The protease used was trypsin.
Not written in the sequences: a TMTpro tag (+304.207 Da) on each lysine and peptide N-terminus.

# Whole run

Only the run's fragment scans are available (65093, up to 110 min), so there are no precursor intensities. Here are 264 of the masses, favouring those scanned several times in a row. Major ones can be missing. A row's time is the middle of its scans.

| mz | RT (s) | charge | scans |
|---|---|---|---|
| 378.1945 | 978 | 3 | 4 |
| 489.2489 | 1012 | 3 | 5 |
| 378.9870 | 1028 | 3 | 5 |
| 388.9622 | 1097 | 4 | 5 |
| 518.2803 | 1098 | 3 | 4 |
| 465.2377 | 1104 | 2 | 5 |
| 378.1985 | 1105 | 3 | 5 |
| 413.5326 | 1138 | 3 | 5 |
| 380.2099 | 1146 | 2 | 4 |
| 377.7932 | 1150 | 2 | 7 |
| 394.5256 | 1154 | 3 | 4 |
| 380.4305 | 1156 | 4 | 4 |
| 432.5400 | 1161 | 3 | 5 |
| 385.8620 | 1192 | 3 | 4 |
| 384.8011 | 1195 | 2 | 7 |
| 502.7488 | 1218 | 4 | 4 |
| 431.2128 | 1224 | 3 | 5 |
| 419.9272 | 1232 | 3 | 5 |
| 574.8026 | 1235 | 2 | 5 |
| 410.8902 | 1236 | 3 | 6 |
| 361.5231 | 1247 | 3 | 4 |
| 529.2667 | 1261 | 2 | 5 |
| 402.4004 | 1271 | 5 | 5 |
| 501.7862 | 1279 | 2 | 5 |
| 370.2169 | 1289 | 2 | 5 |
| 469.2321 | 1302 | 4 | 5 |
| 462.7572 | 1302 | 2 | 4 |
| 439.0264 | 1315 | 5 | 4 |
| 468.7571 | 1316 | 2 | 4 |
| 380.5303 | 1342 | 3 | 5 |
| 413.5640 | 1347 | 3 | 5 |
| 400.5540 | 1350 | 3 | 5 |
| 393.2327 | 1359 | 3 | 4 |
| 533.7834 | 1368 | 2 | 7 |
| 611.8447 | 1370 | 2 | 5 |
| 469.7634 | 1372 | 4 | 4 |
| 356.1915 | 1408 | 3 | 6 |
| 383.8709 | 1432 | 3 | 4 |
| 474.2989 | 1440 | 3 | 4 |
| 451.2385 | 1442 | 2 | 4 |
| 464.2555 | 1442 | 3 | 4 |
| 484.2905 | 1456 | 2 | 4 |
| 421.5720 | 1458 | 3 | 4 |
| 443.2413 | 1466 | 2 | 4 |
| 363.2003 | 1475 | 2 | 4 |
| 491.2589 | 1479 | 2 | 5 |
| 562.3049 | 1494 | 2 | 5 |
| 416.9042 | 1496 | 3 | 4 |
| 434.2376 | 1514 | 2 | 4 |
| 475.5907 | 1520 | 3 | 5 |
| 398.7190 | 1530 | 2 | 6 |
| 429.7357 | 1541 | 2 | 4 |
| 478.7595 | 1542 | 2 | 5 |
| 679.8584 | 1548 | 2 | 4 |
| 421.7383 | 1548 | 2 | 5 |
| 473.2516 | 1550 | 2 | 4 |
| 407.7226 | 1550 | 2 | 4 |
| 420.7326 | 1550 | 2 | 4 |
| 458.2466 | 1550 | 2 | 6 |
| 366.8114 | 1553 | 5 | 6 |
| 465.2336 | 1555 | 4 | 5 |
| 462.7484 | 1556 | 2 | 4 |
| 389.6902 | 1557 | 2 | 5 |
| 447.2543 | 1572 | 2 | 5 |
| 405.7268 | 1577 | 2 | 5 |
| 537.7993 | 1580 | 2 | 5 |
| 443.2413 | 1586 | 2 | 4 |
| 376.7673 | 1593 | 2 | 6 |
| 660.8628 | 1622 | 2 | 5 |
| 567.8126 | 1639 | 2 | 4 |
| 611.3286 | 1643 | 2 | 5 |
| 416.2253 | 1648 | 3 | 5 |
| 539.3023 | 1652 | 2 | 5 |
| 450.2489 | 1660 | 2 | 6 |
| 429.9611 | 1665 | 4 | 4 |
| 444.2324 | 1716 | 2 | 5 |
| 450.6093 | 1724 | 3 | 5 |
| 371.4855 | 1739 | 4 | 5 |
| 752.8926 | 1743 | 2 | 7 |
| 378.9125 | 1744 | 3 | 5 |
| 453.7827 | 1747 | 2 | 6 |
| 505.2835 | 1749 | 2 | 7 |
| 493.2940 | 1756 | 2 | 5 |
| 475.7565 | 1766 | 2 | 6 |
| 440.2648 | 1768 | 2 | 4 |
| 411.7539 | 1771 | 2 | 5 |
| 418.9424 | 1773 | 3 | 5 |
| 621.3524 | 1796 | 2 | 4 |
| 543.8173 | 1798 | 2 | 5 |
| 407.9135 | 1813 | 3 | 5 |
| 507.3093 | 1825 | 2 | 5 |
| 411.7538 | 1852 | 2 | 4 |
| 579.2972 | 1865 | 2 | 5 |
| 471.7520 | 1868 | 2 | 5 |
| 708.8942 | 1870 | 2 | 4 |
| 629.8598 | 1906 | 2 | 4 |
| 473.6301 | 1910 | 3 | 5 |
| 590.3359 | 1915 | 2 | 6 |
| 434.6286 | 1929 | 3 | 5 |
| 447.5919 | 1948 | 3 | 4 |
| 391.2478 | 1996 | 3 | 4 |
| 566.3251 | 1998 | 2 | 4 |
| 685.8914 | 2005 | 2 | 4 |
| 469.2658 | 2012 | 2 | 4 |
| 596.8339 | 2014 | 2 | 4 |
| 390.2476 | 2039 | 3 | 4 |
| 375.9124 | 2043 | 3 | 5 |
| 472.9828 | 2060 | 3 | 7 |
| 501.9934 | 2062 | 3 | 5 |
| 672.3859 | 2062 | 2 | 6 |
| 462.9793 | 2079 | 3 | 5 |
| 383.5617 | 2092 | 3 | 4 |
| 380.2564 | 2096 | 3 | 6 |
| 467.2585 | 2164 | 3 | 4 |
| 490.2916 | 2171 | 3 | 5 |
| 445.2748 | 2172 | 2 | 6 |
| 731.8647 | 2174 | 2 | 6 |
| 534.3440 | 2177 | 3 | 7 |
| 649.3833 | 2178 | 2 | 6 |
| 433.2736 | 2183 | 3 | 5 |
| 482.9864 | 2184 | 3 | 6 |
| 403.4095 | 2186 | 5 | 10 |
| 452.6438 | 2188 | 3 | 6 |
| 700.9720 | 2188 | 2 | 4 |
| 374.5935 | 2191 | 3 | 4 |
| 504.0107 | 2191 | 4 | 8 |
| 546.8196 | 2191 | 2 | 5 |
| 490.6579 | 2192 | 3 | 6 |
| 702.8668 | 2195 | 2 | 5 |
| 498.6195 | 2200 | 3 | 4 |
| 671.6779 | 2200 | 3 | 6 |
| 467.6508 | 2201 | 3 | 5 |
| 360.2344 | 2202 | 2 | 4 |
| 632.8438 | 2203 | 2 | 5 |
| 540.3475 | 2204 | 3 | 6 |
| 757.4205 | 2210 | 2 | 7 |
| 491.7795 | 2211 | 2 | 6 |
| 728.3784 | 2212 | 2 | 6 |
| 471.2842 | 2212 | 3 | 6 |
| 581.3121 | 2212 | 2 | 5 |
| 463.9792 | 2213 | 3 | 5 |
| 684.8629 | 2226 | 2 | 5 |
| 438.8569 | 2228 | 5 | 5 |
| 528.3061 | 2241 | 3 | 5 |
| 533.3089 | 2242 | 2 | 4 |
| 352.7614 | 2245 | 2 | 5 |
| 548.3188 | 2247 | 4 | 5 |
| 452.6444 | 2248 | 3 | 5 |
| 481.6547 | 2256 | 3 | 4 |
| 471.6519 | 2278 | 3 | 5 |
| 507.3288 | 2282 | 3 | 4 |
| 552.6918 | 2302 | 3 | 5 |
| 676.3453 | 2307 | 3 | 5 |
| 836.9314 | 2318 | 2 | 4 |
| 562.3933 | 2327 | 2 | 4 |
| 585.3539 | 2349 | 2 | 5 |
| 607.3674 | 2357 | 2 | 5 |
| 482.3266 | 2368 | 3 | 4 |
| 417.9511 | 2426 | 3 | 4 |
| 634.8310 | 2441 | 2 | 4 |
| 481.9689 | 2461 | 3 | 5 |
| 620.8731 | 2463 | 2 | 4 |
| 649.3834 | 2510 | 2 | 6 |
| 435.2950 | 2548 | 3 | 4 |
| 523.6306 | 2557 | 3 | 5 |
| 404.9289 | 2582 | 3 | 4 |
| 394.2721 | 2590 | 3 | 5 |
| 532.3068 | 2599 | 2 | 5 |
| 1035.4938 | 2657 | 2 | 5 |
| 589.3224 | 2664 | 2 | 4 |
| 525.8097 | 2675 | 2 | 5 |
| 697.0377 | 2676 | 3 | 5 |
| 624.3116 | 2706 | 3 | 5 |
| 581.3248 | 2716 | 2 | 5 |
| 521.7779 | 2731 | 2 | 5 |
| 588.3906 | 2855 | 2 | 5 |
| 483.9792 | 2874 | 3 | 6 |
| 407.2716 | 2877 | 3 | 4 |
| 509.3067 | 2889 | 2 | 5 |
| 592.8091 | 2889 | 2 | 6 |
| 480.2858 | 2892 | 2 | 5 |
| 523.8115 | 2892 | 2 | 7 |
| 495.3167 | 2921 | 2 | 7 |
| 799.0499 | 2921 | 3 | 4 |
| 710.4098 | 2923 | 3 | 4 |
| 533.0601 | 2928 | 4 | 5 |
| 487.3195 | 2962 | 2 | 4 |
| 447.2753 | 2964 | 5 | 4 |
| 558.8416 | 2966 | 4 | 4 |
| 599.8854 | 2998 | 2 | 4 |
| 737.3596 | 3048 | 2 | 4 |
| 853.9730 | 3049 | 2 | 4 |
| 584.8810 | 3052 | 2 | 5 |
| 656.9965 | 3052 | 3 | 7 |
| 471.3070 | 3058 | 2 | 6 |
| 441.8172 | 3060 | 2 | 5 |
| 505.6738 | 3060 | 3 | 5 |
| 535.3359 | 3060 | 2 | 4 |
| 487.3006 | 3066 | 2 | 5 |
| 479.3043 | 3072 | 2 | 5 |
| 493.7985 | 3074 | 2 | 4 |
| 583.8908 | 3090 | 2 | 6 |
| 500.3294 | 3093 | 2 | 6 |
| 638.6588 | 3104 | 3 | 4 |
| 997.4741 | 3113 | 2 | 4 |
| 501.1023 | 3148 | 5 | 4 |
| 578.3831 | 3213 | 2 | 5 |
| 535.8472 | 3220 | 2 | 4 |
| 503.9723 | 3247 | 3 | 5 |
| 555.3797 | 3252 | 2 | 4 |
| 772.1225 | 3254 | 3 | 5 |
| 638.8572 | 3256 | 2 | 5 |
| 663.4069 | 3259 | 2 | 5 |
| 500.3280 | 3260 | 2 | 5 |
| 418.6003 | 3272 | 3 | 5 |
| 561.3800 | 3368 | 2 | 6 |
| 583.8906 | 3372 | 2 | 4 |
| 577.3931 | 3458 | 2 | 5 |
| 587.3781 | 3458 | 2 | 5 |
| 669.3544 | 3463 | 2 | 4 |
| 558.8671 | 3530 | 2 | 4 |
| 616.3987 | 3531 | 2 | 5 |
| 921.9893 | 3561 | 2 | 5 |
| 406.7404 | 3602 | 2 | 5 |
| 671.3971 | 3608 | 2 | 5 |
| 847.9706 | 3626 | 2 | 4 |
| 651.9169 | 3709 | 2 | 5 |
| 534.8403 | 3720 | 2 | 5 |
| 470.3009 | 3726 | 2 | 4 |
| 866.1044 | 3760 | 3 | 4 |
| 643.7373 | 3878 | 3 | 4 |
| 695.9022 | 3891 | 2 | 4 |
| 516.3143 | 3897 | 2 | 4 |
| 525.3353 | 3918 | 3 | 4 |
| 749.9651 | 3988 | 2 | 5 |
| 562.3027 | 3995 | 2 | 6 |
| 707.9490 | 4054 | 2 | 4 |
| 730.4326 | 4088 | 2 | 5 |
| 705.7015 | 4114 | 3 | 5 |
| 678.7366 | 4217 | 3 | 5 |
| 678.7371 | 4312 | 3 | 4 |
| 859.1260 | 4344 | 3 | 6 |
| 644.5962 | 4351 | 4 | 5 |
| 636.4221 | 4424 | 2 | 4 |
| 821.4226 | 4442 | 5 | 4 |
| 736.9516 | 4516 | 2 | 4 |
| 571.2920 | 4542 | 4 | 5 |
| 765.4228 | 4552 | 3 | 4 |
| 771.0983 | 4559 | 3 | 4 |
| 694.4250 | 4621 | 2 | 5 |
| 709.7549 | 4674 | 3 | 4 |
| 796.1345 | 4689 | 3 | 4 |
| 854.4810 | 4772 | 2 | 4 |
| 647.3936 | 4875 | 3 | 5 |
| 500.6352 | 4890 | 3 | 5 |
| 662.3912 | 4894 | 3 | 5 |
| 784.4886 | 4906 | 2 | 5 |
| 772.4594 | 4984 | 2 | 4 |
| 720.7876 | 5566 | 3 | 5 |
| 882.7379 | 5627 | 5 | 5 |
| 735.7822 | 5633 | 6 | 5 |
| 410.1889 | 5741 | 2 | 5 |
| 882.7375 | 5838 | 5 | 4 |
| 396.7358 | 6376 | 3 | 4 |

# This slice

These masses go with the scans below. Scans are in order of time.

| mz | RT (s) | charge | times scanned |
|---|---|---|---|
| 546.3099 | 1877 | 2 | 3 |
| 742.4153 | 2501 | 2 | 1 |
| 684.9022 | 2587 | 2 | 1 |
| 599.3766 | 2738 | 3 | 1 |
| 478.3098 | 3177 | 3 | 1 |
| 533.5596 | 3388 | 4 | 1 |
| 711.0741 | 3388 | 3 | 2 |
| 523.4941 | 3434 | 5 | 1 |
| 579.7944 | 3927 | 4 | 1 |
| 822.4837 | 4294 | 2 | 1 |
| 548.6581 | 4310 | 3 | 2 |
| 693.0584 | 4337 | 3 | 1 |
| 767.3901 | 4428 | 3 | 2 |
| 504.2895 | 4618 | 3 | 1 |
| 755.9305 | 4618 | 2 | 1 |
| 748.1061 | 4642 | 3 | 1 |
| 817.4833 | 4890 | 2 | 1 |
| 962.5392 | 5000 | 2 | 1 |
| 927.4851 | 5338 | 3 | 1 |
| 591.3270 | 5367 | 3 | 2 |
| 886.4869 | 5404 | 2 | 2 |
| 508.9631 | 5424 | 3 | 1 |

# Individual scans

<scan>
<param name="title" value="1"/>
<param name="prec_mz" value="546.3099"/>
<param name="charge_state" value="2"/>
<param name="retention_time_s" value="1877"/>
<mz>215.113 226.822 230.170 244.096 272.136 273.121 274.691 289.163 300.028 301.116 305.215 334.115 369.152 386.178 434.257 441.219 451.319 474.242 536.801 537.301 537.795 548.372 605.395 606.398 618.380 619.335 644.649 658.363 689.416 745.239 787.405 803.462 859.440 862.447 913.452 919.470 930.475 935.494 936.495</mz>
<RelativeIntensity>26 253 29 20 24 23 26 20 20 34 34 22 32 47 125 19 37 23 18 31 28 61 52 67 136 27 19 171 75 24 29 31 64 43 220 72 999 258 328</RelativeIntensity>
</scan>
Putative peptide: EIAANGGR, very likely
Peak labels: 215.113 [y2-NH3], 272.136 [y3-NH3], 289.163 [y3], 305.215 [cleaved tag], 386.178 [y4-NH3], 434.257 [b1], 474.242 [y5], 537.301 [parent-H2O^2], 537.795 [parent-NH3^2], 618.380 [b3], 658.363 [y7], 689.416 [b4], 803.462 [b5]

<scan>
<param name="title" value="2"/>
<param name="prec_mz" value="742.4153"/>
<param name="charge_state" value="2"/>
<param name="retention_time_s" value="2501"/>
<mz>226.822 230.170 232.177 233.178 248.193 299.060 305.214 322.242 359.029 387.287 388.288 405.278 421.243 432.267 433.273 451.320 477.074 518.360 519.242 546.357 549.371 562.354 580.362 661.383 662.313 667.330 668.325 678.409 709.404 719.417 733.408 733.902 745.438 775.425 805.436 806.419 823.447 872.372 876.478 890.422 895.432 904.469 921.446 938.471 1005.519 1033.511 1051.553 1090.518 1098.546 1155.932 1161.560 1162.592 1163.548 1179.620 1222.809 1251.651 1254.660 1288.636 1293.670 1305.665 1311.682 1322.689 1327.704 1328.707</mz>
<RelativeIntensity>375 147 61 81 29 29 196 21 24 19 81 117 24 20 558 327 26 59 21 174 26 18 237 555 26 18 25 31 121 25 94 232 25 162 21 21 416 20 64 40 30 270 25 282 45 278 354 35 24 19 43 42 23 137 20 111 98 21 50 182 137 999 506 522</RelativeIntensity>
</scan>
Putative peptide: QLDNEEK, near certain
Peak labels: 305.214 [cleaved tag], 405.278 [a1], 433.273 [b1], 451.320 [y1], 518.360 [a2], 546.357 [b2], 562.354 [y2-H2O], 580.362 [y2], 661.383 [b3], 709.404 [y3], 733.408 [parent-H2O^2], 733.902 [parent-NH3^2], 775.425 [b4], 805.436 [y4-H2O], 806.419 [y4-NH3], 823.447 [y4], 876.478 [a5], 904.469 [b5], 921.446 [y5-NH3], 938.471 [y5], 1005.519 [a6], 1033.511 [b6], 1051.553 [y6]

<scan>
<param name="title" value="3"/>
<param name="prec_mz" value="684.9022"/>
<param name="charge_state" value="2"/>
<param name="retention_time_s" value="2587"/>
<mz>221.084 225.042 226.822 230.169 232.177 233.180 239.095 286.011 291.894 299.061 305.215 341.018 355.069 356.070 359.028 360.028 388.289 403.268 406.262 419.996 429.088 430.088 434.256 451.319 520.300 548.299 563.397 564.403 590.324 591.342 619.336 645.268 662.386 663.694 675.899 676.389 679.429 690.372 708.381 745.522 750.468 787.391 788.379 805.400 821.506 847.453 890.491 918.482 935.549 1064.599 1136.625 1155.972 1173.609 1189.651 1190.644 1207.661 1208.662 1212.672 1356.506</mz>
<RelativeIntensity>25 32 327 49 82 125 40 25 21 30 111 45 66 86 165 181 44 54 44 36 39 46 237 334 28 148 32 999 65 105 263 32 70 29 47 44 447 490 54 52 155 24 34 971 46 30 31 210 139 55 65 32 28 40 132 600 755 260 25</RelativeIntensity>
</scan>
Putative peptide: unidentified

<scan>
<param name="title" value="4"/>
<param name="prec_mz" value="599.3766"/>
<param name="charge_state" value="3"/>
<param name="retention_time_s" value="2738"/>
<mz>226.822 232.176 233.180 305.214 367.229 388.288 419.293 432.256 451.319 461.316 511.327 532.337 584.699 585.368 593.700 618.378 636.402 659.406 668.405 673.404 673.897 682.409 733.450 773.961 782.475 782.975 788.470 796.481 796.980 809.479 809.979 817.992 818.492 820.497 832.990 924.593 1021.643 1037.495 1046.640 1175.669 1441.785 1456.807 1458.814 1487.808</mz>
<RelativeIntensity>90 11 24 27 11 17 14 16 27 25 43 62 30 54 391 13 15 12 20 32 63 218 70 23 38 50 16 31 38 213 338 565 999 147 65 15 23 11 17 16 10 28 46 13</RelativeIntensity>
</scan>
Putative peptide: RVVTFRPGQK, very likely
Peak labels: 305.214 [cleaved tag], 367.229 [y4^2], 451.319 [y1], 461.316 [b1], 532.337 [b6^2], 593.700 [parent-NH3^3], 636.402 [y3], 659.406 [y9-H2O^2], 668.405 [y9^2], 673.404 [b9^2], 733.450 [y4], 1046.640 [b6-NH3]

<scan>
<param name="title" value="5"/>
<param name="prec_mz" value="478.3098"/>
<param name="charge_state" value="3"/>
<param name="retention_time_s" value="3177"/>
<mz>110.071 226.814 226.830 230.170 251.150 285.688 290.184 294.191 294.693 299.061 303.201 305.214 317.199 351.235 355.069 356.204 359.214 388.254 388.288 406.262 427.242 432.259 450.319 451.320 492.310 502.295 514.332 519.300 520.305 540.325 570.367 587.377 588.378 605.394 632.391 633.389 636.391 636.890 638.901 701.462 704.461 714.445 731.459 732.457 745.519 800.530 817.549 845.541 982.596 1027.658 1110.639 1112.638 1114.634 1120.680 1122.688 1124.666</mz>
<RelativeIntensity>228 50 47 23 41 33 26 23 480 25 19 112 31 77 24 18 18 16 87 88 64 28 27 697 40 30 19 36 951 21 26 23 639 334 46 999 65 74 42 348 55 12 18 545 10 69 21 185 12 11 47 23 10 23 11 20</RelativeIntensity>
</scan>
Putative peptide: TNIVLHK, near certain
Peak labels: 110.071 [imm H], 251.150 [internal LH], 294.693 [y2^2], 305.214 [cleaved tag], 351.235 [y3^2], 406.262 [b1], 451.320 [y1], 492.310 [a2], 502.295 [b2-H2O], 514.332 [y6^2], 520.305 [b2], 570.367 [y2-H2O], 588.378 [y2], 605.394 [a3], 633.389 [b3], 701.462 [y3], 704.461 [a4], 714.445 [b4-H2O], 732.457 [b4], 800.530 [y4], 817.549 [a5], 845.541 [b5], 982.596 [b6], 1027.658 [y6]

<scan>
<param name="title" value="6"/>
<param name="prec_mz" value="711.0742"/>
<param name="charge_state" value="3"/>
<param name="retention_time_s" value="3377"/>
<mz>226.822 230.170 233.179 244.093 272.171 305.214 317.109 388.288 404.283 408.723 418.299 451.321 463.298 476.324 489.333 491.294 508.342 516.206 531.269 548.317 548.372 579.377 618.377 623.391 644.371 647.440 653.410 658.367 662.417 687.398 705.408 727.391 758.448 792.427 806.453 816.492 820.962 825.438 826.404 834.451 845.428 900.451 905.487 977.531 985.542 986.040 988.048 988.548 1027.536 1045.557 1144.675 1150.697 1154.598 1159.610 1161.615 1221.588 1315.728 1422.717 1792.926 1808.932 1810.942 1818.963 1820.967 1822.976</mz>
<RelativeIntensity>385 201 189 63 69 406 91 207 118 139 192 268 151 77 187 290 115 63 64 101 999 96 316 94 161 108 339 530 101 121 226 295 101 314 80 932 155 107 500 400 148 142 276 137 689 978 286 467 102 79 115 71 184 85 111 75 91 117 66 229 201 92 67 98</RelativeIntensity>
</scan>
Putative peptide: WGYDGKPGNPK, near certain
Peak labels: 305.214 [cleaved tag], 451.321 [y1], 463.298 [a1], 491.294 [b1], 548.317 [b2], 548.372 [y2], 653.410 [y7^2], 658.367 [b6^2], 662.417 [y3], 792.427 [b9^2], 816.492 [y5], 820.962 [y10^2], 826.404 [b4], 1315.728 [b6]

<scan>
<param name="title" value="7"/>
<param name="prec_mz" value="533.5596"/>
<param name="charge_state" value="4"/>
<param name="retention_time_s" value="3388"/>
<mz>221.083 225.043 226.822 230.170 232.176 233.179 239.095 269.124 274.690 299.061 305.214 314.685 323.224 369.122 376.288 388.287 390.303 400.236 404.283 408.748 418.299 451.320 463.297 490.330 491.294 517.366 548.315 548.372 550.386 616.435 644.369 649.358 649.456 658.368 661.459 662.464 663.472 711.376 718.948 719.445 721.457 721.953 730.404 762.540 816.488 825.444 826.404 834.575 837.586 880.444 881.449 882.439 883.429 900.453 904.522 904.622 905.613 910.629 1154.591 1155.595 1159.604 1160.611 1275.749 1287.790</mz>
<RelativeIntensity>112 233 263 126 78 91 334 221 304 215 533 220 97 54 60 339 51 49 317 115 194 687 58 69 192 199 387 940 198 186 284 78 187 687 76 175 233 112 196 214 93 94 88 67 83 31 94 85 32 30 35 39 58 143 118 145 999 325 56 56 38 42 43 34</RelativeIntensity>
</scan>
Same neutral mass as scan 6, at another charge and at about the same time. Shared peaks include that scan's b1, b2, b4, b6^2, y1, y2 and y5.
Putative peptide: WGYDGKPGNPK, near certain
Peak labels: 269.124 [internal PGN], 274.690 [y2^2], 305.214 [cleaved tag], 400.236 [y5-NH3^2], 408.748 [y5^2], 451.320 [y1], 463.297 [a1], 491.294 [b1], 548.315 [b2], 548.372 [y2], 649.358 [b6-H2O^2], 658.368 [b6^2], 711.376 [b3], 816.488 [y5], 826.404 [b4], 883.429 [b5]

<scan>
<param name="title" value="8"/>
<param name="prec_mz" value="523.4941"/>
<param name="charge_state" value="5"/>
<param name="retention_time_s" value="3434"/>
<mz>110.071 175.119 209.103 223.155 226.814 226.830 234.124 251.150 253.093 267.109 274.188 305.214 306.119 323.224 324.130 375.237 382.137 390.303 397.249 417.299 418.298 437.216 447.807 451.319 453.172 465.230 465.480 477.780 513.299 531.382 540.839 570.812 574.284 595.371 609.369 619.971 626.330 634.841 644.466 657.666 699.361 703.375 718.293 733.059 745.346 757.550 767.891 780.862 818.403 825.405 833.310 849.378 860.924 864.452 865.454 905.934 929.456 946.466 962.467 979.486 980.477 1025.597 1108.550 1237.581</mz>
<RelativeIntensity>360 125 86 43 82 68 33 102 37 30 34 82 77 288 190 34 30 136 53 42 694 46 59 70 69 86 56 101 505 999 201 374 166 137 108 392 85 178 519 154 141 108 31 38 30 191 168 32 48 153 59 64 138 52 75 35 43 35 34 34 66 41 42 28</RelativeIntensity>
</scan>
Putative peptide: unidentified

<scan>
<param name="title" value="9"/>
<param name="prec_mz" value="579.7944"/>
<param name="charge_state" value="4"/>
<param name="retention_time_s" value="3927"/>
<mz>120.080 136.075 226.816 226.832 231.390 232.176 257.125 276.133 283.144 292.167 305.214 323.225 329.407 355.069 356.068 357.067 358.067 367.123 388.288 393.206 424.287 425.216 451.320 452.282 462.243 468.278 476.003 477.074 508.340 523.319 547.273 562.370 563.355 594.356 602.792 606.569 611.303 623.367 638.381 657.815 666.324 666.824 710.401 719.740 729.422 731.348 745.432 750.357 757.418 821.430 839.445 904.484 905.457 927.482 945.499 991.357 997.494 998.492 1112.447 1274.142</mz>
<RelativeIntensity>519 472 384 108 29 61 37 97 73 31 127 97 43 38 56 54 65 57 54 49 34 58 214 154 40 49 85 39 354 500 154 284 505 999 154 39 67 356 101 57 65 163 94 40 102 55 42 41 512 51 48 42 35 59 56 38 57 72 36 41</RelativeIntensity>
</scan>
Putative peptide: FAAYFQQGNM(ox)ESNGK, near certain
Peak labels: 120.080 [imm F], 136.075 [imm Y], 257.125 [internal QQ], 276.133 [internal FQ], 305.214 [cleaved tag], 424.287 [a1], 451.320 [y1], 452.282 [b1], 508.340 [y2], 523.319 [b2], 594.356 [b3], 729.422 [a4], 757.418 [b4], 821.430 [y5-NH3], 904.484 [b5]

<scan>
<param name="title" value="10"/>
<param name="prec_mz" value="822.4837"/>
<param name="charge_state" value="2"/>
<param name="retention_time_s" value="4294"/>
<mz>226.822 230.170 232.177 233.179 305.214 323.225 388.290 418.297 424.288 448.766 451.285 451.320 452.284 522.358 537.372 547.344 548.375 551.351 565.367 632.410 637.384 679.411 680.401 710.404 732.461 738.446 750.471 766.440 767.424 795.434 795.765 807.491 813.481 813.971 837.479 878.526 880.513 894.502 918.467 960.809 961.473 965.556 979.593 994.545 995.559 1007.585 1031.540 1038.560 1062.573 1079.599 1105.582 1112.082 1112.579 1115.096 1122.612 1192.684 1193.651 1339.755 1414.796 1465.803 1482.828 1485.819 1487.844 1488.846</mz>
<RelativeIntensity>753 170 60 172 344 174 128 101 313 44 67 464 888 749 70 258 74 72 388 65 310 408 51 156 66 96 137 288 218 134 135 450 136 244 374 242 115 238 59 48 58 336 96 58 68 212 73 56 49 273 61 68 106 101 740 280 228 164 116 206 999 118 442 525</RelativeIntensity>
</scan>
Putative peptide: FLNSAGLDAK, near certain
Peak labels: 305.214 [cleaved tag], 424.288 [a1], 451.320 [y1], 452.284 [b1], 522.358 [y2], 537.372 [a2], 565.367 [b2], 637.384 [y3], 679.411 [b3], 732.461 [y4-H2O], 738.446 [a4], 750.471 [y4], 766.440 [b4], 807.491 [y5], 813.481 [parent-H2O^2], 813.971 [parent-NH3^2], 837.479 [b5], 878.526 [y6], 894.502 [b6], 965.556 [y7], 979.593 [a7], 1007.585 [b7], 1062.573 [y8-NH3], 1079.599 [y8], 1105.582 [b8-NH3], 1122.612 [b8], 1192.684 [y9], 1193.651 [b9]

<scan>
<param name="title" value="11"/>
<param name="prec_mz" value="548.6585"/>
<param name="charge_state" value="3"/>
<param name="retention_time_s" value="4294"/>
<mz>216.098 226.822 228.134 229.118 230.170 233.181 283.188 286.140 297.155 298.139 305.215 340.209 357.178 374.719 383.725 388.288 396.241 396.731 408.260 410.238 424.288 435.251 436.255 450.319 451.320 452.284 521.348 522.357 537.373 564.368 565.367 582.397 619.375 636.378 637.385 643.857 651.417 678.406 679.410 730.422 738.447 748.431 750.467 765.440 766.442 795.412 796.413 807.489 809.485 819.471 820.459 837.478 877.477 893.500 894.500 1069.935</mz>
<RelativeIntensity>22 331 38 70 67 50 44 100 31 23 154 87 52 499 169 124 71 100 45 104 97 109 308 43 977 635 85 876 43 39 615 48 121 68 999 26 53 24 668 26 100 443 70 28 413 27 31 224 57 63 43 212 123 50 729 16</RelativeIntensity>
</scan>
Same neutral mass as scan 10, at another charge and at about the same time. Recurring here: that scan's b4, b5, b6, y1, y2, y3, y4 and y5.
Putative peptide: FLNSAGLDAK, near certain
Peak labels: 216.098 [internal SAG], 228.134 [internal LN], 229.118 [internal LD], 286.140 [internal GLD], 305.215 [cleaved tag], 357.178 [internal AGLD], 424.288 [a1], 451.320 [y1], 452.284 [b1], 522.357 [y2], 537.373 [a2], 565.367 [b2], 619.375 [y3-H2O], 637.385 [y3], 651.417 [a3], 679.410 [b3], 738.447 [a4], 748.431 [b4-H2O], 750.467 [y4], 766.442 [b4], 807.489 [y5], 809.485 [a5], 819.471 [b5-H2O], 820.459 [b5-NH3], 837.478 [b5], 877.477 [b6-NH3], 894.500 [b6]

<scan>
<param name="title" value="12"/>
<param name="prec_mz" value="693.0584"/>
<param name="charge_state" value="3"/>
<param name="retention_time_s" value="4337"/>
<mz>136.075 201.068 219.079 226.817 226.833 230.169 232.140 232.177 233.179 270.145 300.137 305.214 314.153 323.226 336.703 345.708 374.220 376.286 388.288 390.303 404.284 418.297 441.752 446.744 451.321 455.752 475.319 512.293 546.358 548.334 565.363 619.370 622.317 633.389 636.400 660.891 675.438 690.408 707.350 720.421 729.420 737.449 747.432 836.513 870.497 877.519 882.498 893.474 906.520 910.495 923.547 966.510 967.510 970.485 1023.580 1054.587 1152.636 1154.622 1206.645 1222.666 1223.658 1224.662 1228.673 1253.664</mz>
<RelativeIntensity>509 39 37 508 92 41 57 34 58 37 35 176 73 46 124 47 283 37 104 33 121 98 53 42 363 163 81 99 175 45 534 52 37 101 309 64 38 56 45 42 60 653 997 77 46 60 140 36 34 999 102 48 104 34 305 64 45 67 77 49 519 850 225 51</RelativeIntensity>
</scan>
Putative peptide: VAASGGYLMSVTANK, near certain
Peak labels: 136.075 [imm Y], 201.068 [internal MS-H2O], 219.079 [internal MS], 305.214 [cleaved tag], 376.286 [a1], 404.284 [b1], 451.321 [y1], 475.319 [b2], 546.358 [b3], 548.334 [y2-NH3], 565.363 [y2], 619.370 [y3-NH3], 633.389 [b4], 636.400 [y3], 690.408 [b5], 720.421 [y4-NH3], 729.420 [b6-H2O], 737.449 [y4], 747.432 [b6], 836.513 [y5], 882.498 [a7], 906.520 [y6-NH3], 910.495 [b7], 923.547 [y6], 1023.580 [b8], 1054.587 [y7], 1154.622 [b9]

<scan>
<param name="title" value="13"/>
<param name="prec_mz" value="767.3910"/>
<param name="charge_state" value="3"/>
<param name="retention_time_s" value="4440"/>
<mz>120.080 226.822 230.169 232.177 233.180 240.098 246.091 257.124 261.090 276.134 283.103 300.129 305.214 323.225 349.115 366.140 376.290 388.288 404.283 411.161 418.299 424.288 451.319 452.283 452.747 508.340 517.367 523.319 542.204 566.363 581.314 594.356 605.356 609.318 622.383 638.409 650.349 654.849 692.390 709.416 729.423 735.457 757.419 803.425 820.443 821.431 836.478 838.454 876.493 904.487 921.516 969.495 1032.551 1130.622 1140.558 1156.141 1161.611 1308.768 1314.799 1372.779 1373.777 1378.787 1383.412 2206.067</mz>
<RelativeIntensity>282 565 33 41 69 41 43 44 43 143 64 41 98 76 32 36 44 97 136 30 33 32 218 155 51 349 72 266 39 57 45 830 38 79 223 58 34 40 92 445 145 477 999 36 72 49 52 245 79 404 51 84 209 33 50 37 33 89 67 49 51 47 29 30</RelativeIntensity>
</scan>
Against scan 9, the neutral mass is about 16.00 Da lighter. Shared peaks include that scan's b1, b2, b3, b4, b5, y1 and y2.
Putative peptide: FAAYFQQGNMESNGK, near certain
Peak labels: 120.080 [imm F], 246.091 [internal NM], 257.124 [internal QQ], 261.090 [internal ME], 276.134 [internal FQ], 300.129 [internal QGN], 305.214 [cleaved tag], 424.288 [a1], 451.319 [y1], 452.283 [b1], 508.340 [y2], 523.319 [b2], 566.363 [a3], 594.356 [b3], 605.356 [y3-NH3], 622.383 [y3], 692.390 [y4-NH3], 709.416 [y4], 729.423 [a4], 757.419 [b4], 820.443 [y5-H2O], 821.431 [y5-NH3], 838.454 [y5], 876.493 [a5], 904.487 [b5], 969.495 [y6], 1032.551 [b6], 1140.558 [y8]

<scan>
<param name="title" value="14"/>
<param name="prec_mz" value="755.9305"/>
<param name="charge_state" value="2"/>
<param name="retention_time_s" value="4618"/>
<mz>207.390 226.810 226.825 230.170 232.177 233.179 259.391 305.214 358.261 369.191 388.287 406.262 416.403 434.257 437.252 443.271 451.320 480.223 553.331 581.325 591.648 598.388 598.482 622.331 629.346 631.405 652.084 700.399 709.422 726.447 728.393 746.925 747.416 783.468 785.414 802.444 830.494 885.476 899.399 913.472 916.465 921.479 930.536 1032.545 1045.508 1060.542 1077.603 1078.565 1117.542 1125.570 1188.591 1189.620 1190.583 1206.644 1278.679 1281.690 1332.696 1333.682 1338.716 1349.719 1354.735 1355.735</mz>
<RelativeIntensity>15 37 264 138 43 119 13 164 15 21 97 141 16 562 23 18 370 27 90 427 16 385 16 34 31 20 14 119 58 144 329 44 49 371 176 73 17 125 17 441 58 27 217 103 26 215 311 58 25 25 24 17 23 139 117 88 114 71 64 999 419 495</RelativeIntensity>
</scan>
Putative peptide: EFFGQFK, near certain
Peak labels: 305.214 [cleaved tag], 406.262 [a1], 434.257 [b1], 451.320 [y1], 480.223 [internal FFGQ], 553.331 [a2], 581.325 [b2], 598.388 [y2], 700.399 [a3], 709.422 [y3-NH3], 726.447 [y3], 728.393 [b3], 746.925 [parent-H2O^2], 747.416 [parent-NH3^2], 783.468 [y4], 785.414 [b4], 885.476 [a5], 913.472 [b5], 930.536 [y5], 1032.545 [a6], 1060.542 [b6], 1077.603 [y6]

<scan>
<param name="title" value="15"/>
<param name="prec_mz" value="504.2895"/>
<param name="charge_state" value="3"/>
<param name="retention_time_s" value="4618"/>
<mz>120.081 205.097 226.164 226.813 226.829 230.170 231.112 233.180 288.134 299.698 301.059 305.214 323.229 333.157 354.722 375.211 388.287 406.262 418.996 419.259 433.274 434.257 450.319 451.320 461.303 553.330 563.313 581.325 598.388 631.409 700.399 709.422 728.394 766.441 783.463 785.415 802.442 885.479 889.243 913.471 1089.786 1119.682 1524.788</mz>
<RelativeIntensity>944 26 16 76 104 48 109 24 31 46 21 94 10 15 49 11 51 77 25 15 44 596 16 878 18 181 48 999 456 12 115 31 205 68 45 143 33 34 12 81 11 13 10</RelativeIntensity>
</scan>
Same neutral mass as scan 14, at another charge and at about the same time. Shared peaks include scan 14's b1, b2, b3, b4, b5, y1, y2 and y4.
Putative peptide: EFFGQFK, near certain
Peak labels: 120.081 [imm F], 205.097 [internal FG], 226.164 [y1^2], 299.698 [y2^2], 305.214 [cleaved tag], 333.157 [internal FGQ], 406.262 [a1], 434.257 [b1], 451.320 [y1], 553.330 [a2], 563.313 [b2-H2O], 581.325 [b2], 598.388 [y2], 700.399 [a3], 709.422 [y3-NH3], 728.394 [b3], 766.441 [y4-NH3], 783.463 [y4], 785.415 [b4], 885.479 [a5], 913.471 [b5]

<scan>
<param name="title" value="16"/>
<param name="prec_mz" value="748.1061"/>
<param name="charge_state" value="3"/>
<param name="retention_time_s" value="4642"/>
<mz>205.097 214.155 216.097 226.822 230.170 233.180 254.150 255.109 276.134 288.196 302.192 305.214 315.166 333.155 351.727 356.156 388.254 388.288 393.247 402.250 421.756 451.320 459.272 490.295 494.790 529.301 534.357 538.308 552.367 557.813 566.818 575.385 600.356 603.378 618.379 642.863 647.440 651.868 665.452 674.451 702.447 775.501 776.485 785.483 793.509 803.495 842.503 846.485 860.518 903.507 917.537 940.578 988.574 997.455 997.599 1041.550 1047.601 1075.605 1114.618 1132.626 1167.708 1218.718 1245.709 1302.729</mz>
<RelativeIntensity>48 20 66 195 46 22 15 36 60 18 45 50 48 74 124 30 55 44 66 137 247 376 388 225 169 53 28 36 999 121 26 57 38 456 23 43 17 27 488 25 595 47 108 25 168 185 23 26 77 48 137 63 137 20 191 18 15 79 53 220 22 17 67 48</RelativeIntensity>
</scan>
Putative peptide: NAIVTGGASGIGFQITK, near certain
Peak labels: 205.097 [internal GF], 216.097 [internal TGG], 276.134 [internal FQ], 305.214 [cleaved tag], 315.166 [internal VTGG], 333.155 [internal GFQ], 388.254 [y4-H2O^2], 451.320 [y1], 490.295 [b2], 534.357 [y2-H2O], 552.367 [y2], 575.385 [a3], 603.378 [b3], 647.440 [y3-H2O], 665.452 [y3], 674.451 [a4], 702.447 [b4], 775.501 [y4-H2O], 776.485 [y4-NH3], 785.483 [b5-H2O], 793.509 [y4], 803.495 [b5], 842.503 [b6-H2O], 860.518 [b6], 917.537 [b7], 940.578 [y5], 988.574 [b8], 997.599 [y6], 1075.605 [b9], 1114.618 [b10-H2O], 1132.626 [b10], 1167.708 [y8], 1245.709 [b11], 1302.729 [b12]

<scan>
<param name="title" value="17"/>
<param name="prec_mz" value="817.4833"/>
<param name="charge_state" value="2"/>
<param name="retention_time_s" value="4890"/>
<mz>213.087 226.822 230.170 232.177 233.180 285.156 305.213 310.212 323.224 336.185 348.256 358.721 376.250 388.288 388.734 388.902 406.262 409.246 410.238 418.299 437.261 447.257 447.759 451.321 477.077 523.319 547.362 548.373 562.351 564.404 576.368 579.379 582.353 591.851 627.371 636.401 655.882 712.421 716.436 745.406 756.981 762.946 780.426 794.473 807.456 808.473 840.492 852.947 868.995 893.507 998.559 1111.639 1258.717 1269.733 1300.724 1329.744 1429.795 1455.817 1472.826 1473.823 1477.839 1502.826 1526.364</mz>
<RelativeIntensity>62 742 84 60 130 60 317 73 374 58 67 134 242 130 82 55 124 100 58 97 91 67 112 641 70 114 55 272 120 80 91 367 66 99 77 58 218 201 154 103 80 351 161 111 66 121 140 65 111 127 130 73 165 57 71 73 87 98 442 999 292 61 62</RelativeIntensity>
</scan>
Putative peptide: AFLGTPVILQDR, very likely
Peak labels: 305.213 [cleaved tag], 348.256 [a1], 376.250 [b1], 523.319 [b2], 636.401 [b3], 794.473 [b5], 808.473 [parent-H2O^2], 840.492 [y7], 998.559 [y9], 1111.639 [y10], 1258.717 [y11]

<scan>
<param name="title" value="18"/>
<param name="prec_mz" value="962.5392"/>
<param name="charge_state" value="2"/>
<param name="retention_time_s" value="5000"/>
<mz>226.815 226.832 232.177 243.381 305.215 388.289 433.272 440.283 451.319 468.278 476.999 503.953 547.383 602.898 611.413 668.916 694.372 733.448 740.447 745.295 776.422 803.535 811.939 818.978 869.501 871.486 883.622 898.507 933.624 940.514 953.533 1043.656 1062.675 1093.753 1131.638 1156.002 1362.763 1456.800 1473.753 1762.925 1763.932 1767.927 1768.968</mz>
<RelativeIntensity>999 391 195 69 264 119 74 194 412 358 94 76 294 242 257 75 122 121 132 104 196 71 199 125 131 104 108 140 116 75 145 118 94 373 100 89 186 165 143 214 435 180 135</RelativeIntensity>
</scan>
Putative peptide: YPEVFIMTSTK, near certain
Peak labels: 305.215 [cleaved tag], 440.283 [a1], 451.319 [y1], 468.278 [b1], 694.372 [b3], 740.447 [y4], 871.486 [y5], 940.514 [b5], 953.533 [parent-H2O^2], 1131.638 [y7], 1456.800 [y10], 1473.753 [b10]

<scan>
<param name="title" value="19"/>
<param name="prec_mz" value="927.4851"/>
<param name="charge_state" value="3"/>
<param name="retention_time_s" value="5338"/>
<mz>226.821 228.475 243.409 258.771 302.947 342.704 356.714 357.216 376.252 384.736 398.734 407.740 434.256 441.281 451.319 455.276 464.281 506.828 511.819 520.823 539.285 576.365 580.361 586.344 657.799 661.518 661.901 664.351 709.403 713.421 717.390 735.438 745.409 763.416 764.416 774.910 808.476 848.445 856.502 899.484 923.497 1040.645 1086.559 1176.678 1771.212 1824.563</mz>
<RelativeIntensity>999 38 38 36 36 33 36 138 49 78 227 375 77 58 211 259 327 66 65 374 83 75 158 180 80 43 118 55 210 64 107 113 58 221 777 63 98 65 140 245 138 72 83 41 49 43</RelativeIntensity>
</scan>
Putative peptide: ALSHTLLMFDNFYDVEEK, near certain
Peak labels: 357.216 [b4^2], 376.252 [b1], 398.734 [b5-H2O^2], 407.740 [b5^2], 451.319 [y1], 455.276 [b6-H2O^2], 464.281 [b6^2], 511.819 [b7-H2O^2], 520.823 [b7^2], 576.365 [b3], 580.361 [y2], 586.344 [b8^2], 709.403 [y3], 713.421 [b4], 717.390 [b10^2], 808.476 [y4], 923.497 [y5], 1040.645 [b7], 1086.559 [y6]

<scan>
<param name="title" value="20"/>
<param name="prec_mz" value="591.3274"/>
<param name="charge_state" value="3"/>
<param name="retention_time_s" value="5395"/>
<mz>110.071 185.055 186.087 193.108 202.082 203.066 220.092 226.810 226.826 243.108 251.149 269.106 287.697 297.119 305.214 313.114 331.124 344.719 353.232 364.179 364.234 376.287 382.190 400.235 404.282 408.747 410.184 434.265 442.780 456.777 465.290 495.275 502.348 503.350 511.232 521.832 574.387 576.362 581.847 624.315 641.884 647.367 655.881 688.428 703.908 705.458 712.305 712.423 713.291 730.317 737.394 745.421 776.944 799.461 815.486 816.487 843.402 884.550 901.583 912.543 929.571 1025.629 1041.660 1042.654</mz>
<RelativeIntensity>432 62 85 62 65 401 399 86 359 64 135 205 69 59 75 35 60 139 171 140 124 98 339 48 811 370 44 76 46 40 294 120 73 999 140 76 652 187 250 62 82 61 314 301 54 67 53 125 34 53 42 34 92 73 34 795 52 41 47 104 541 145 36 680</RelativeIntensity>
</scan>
Putative peptide: VVANQIIHMLESN, near certain
Peak labels: 110.071 [imm H], 186.087 [internal AN], 202.082 [y2-H2O], 203.066 [y2-NH3], 220.092 [y2], 243.108 [internal NQ], 251.149 [internal IH], 269.106 [internal HM], 305.214 [cleaved tag], 331.124 [y3-H2O], 364.234 [internal IIH], 376.287 [a1], 382.190 [internal IHM], 404.282 [b1], 495.275 [internal IIHM], 503.350 [b2], 511.232 [internal HMLE], 574.387 [b3], 581.847 [b8-NH3^2], 647.367 [b9-NH3^2], 655.881 [b9^2], 688.428 [b4], 703.908 [b10-NH3^2], 712.305 [y6-H2O], 712.423 [b10^2], 713.291 [y6-NH3], 730.317 [y6], 776.944 [b11^2], 799.461 [b5-NH3], 816.487 [b5], 843.402 [y7], 912.543 [b6-NH3], 929.571 [b6], 1025.629 [b7-NH3], 1042.654 [b7]

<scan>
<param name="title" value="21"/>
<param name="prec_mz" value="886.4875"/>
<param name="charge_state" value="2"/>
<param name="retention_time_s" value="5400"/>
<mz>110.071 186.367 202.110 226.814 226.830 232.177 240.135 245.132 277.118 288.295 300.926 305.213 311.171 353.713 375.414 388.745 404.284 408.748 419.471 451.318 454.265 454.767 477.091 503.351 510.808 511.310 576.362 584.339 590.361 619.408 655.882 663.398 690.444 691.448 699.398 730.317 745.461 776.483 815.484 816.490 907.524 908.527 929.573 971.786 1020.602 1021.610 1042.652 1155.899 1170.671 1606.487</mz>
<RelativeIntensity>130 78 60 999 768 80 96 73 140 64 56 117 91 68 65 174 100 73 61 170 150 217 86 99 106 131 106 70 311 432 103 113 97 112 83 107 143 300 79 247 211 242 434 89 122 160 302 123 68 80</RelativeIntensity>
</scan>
Same neutral mass as scan 20, in a different charge state and at about the same time. Recurring here: that scan's b1, b2, b5, b6, b7, b9^2 and y6.
Putative peptide: VVANQIIHMLESN, near certain
Peak labels: 110.071 [imm H], 305.213 [cleaved tag], 404.284 [b1], 503.351 [b2], 590.361 [b8^2], 655.882 [b9^2], 730.317 [y6], 816.490 [b5], 929.573 [b6], 1042.652 [b7]

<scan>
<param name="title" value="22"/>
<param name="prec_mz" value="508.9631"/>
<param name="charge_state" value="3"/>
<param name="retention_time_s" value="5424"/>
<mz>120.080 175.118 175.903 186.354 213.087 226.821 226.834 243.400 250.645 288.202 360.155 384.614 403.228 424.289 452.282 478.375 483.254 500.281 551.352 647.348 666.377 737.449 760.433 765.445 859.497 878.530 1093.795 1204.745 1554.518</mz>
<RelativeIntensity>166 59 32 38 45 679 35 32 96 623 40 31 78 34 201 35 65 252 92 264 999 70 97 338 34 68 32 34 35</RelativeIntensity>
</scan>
Putative peptide: FVDVIFPDIR, near certain
Peak labels: 120.080 [imm F], 175.118 [y1], 213.087 [internal PD], 250.645 [y4^2], 288.202 [y2], 360.155 [internal FPD], 403.228 [y3], 424.289 [a1], 452.282 [b1], 483.254 [y4-NH3], 500.281 [y4], 551.352 [b2], 647.348 [y5], 666.377 [b3], 737.449 [a4], 760.433 [y6], 765.445 [b4], 859.497 [y7], 878.530 [b5]

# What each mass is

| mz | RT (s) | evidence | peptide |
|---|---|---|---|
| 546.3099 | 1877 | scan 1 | EIAANGGR |
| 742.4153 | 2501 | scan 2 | QLDNEEK |
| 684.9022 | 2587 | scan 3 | no label |
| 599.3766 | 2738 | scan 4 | RVVTFRPGQK |
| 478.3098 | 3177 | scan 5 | TNIVLHK |
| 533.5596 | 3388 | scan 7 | WGYDGKPGNPK |
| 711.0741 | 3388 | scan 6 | WGYDGKPGNPK |
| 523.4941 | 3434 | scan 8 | no label |
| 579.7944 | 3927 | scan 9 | FAAYFQQGNM(ox)ESNGK |
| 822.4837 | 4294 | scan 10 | FLNSAGLDAK |
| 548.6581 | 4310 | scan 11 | FLNSAGLDAK |
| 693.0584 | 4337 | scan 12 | VAASGGYLMSVTANK |
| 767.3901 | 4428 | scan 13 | FAAYFQQGNMESNGK |
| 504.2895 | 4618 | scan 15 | EFFGQFK |
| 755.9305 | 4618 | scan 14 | EFFGQFK |
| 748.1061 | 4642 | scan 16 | NAIVTGGASGIGFQITK |
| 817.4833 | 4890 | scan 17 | AFLGTPVILQDR |
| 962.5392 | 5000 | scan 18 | YPEVFIMTSTK |
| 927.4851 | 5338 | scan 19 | ALSHTLLMFDNFYDVEEK |
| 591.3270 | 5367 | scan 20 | VVANQIIHMLESN |
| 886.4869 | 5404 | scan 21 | VVANQIIHMLESN |
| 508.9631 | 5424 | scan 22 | FVDVIFPDIR |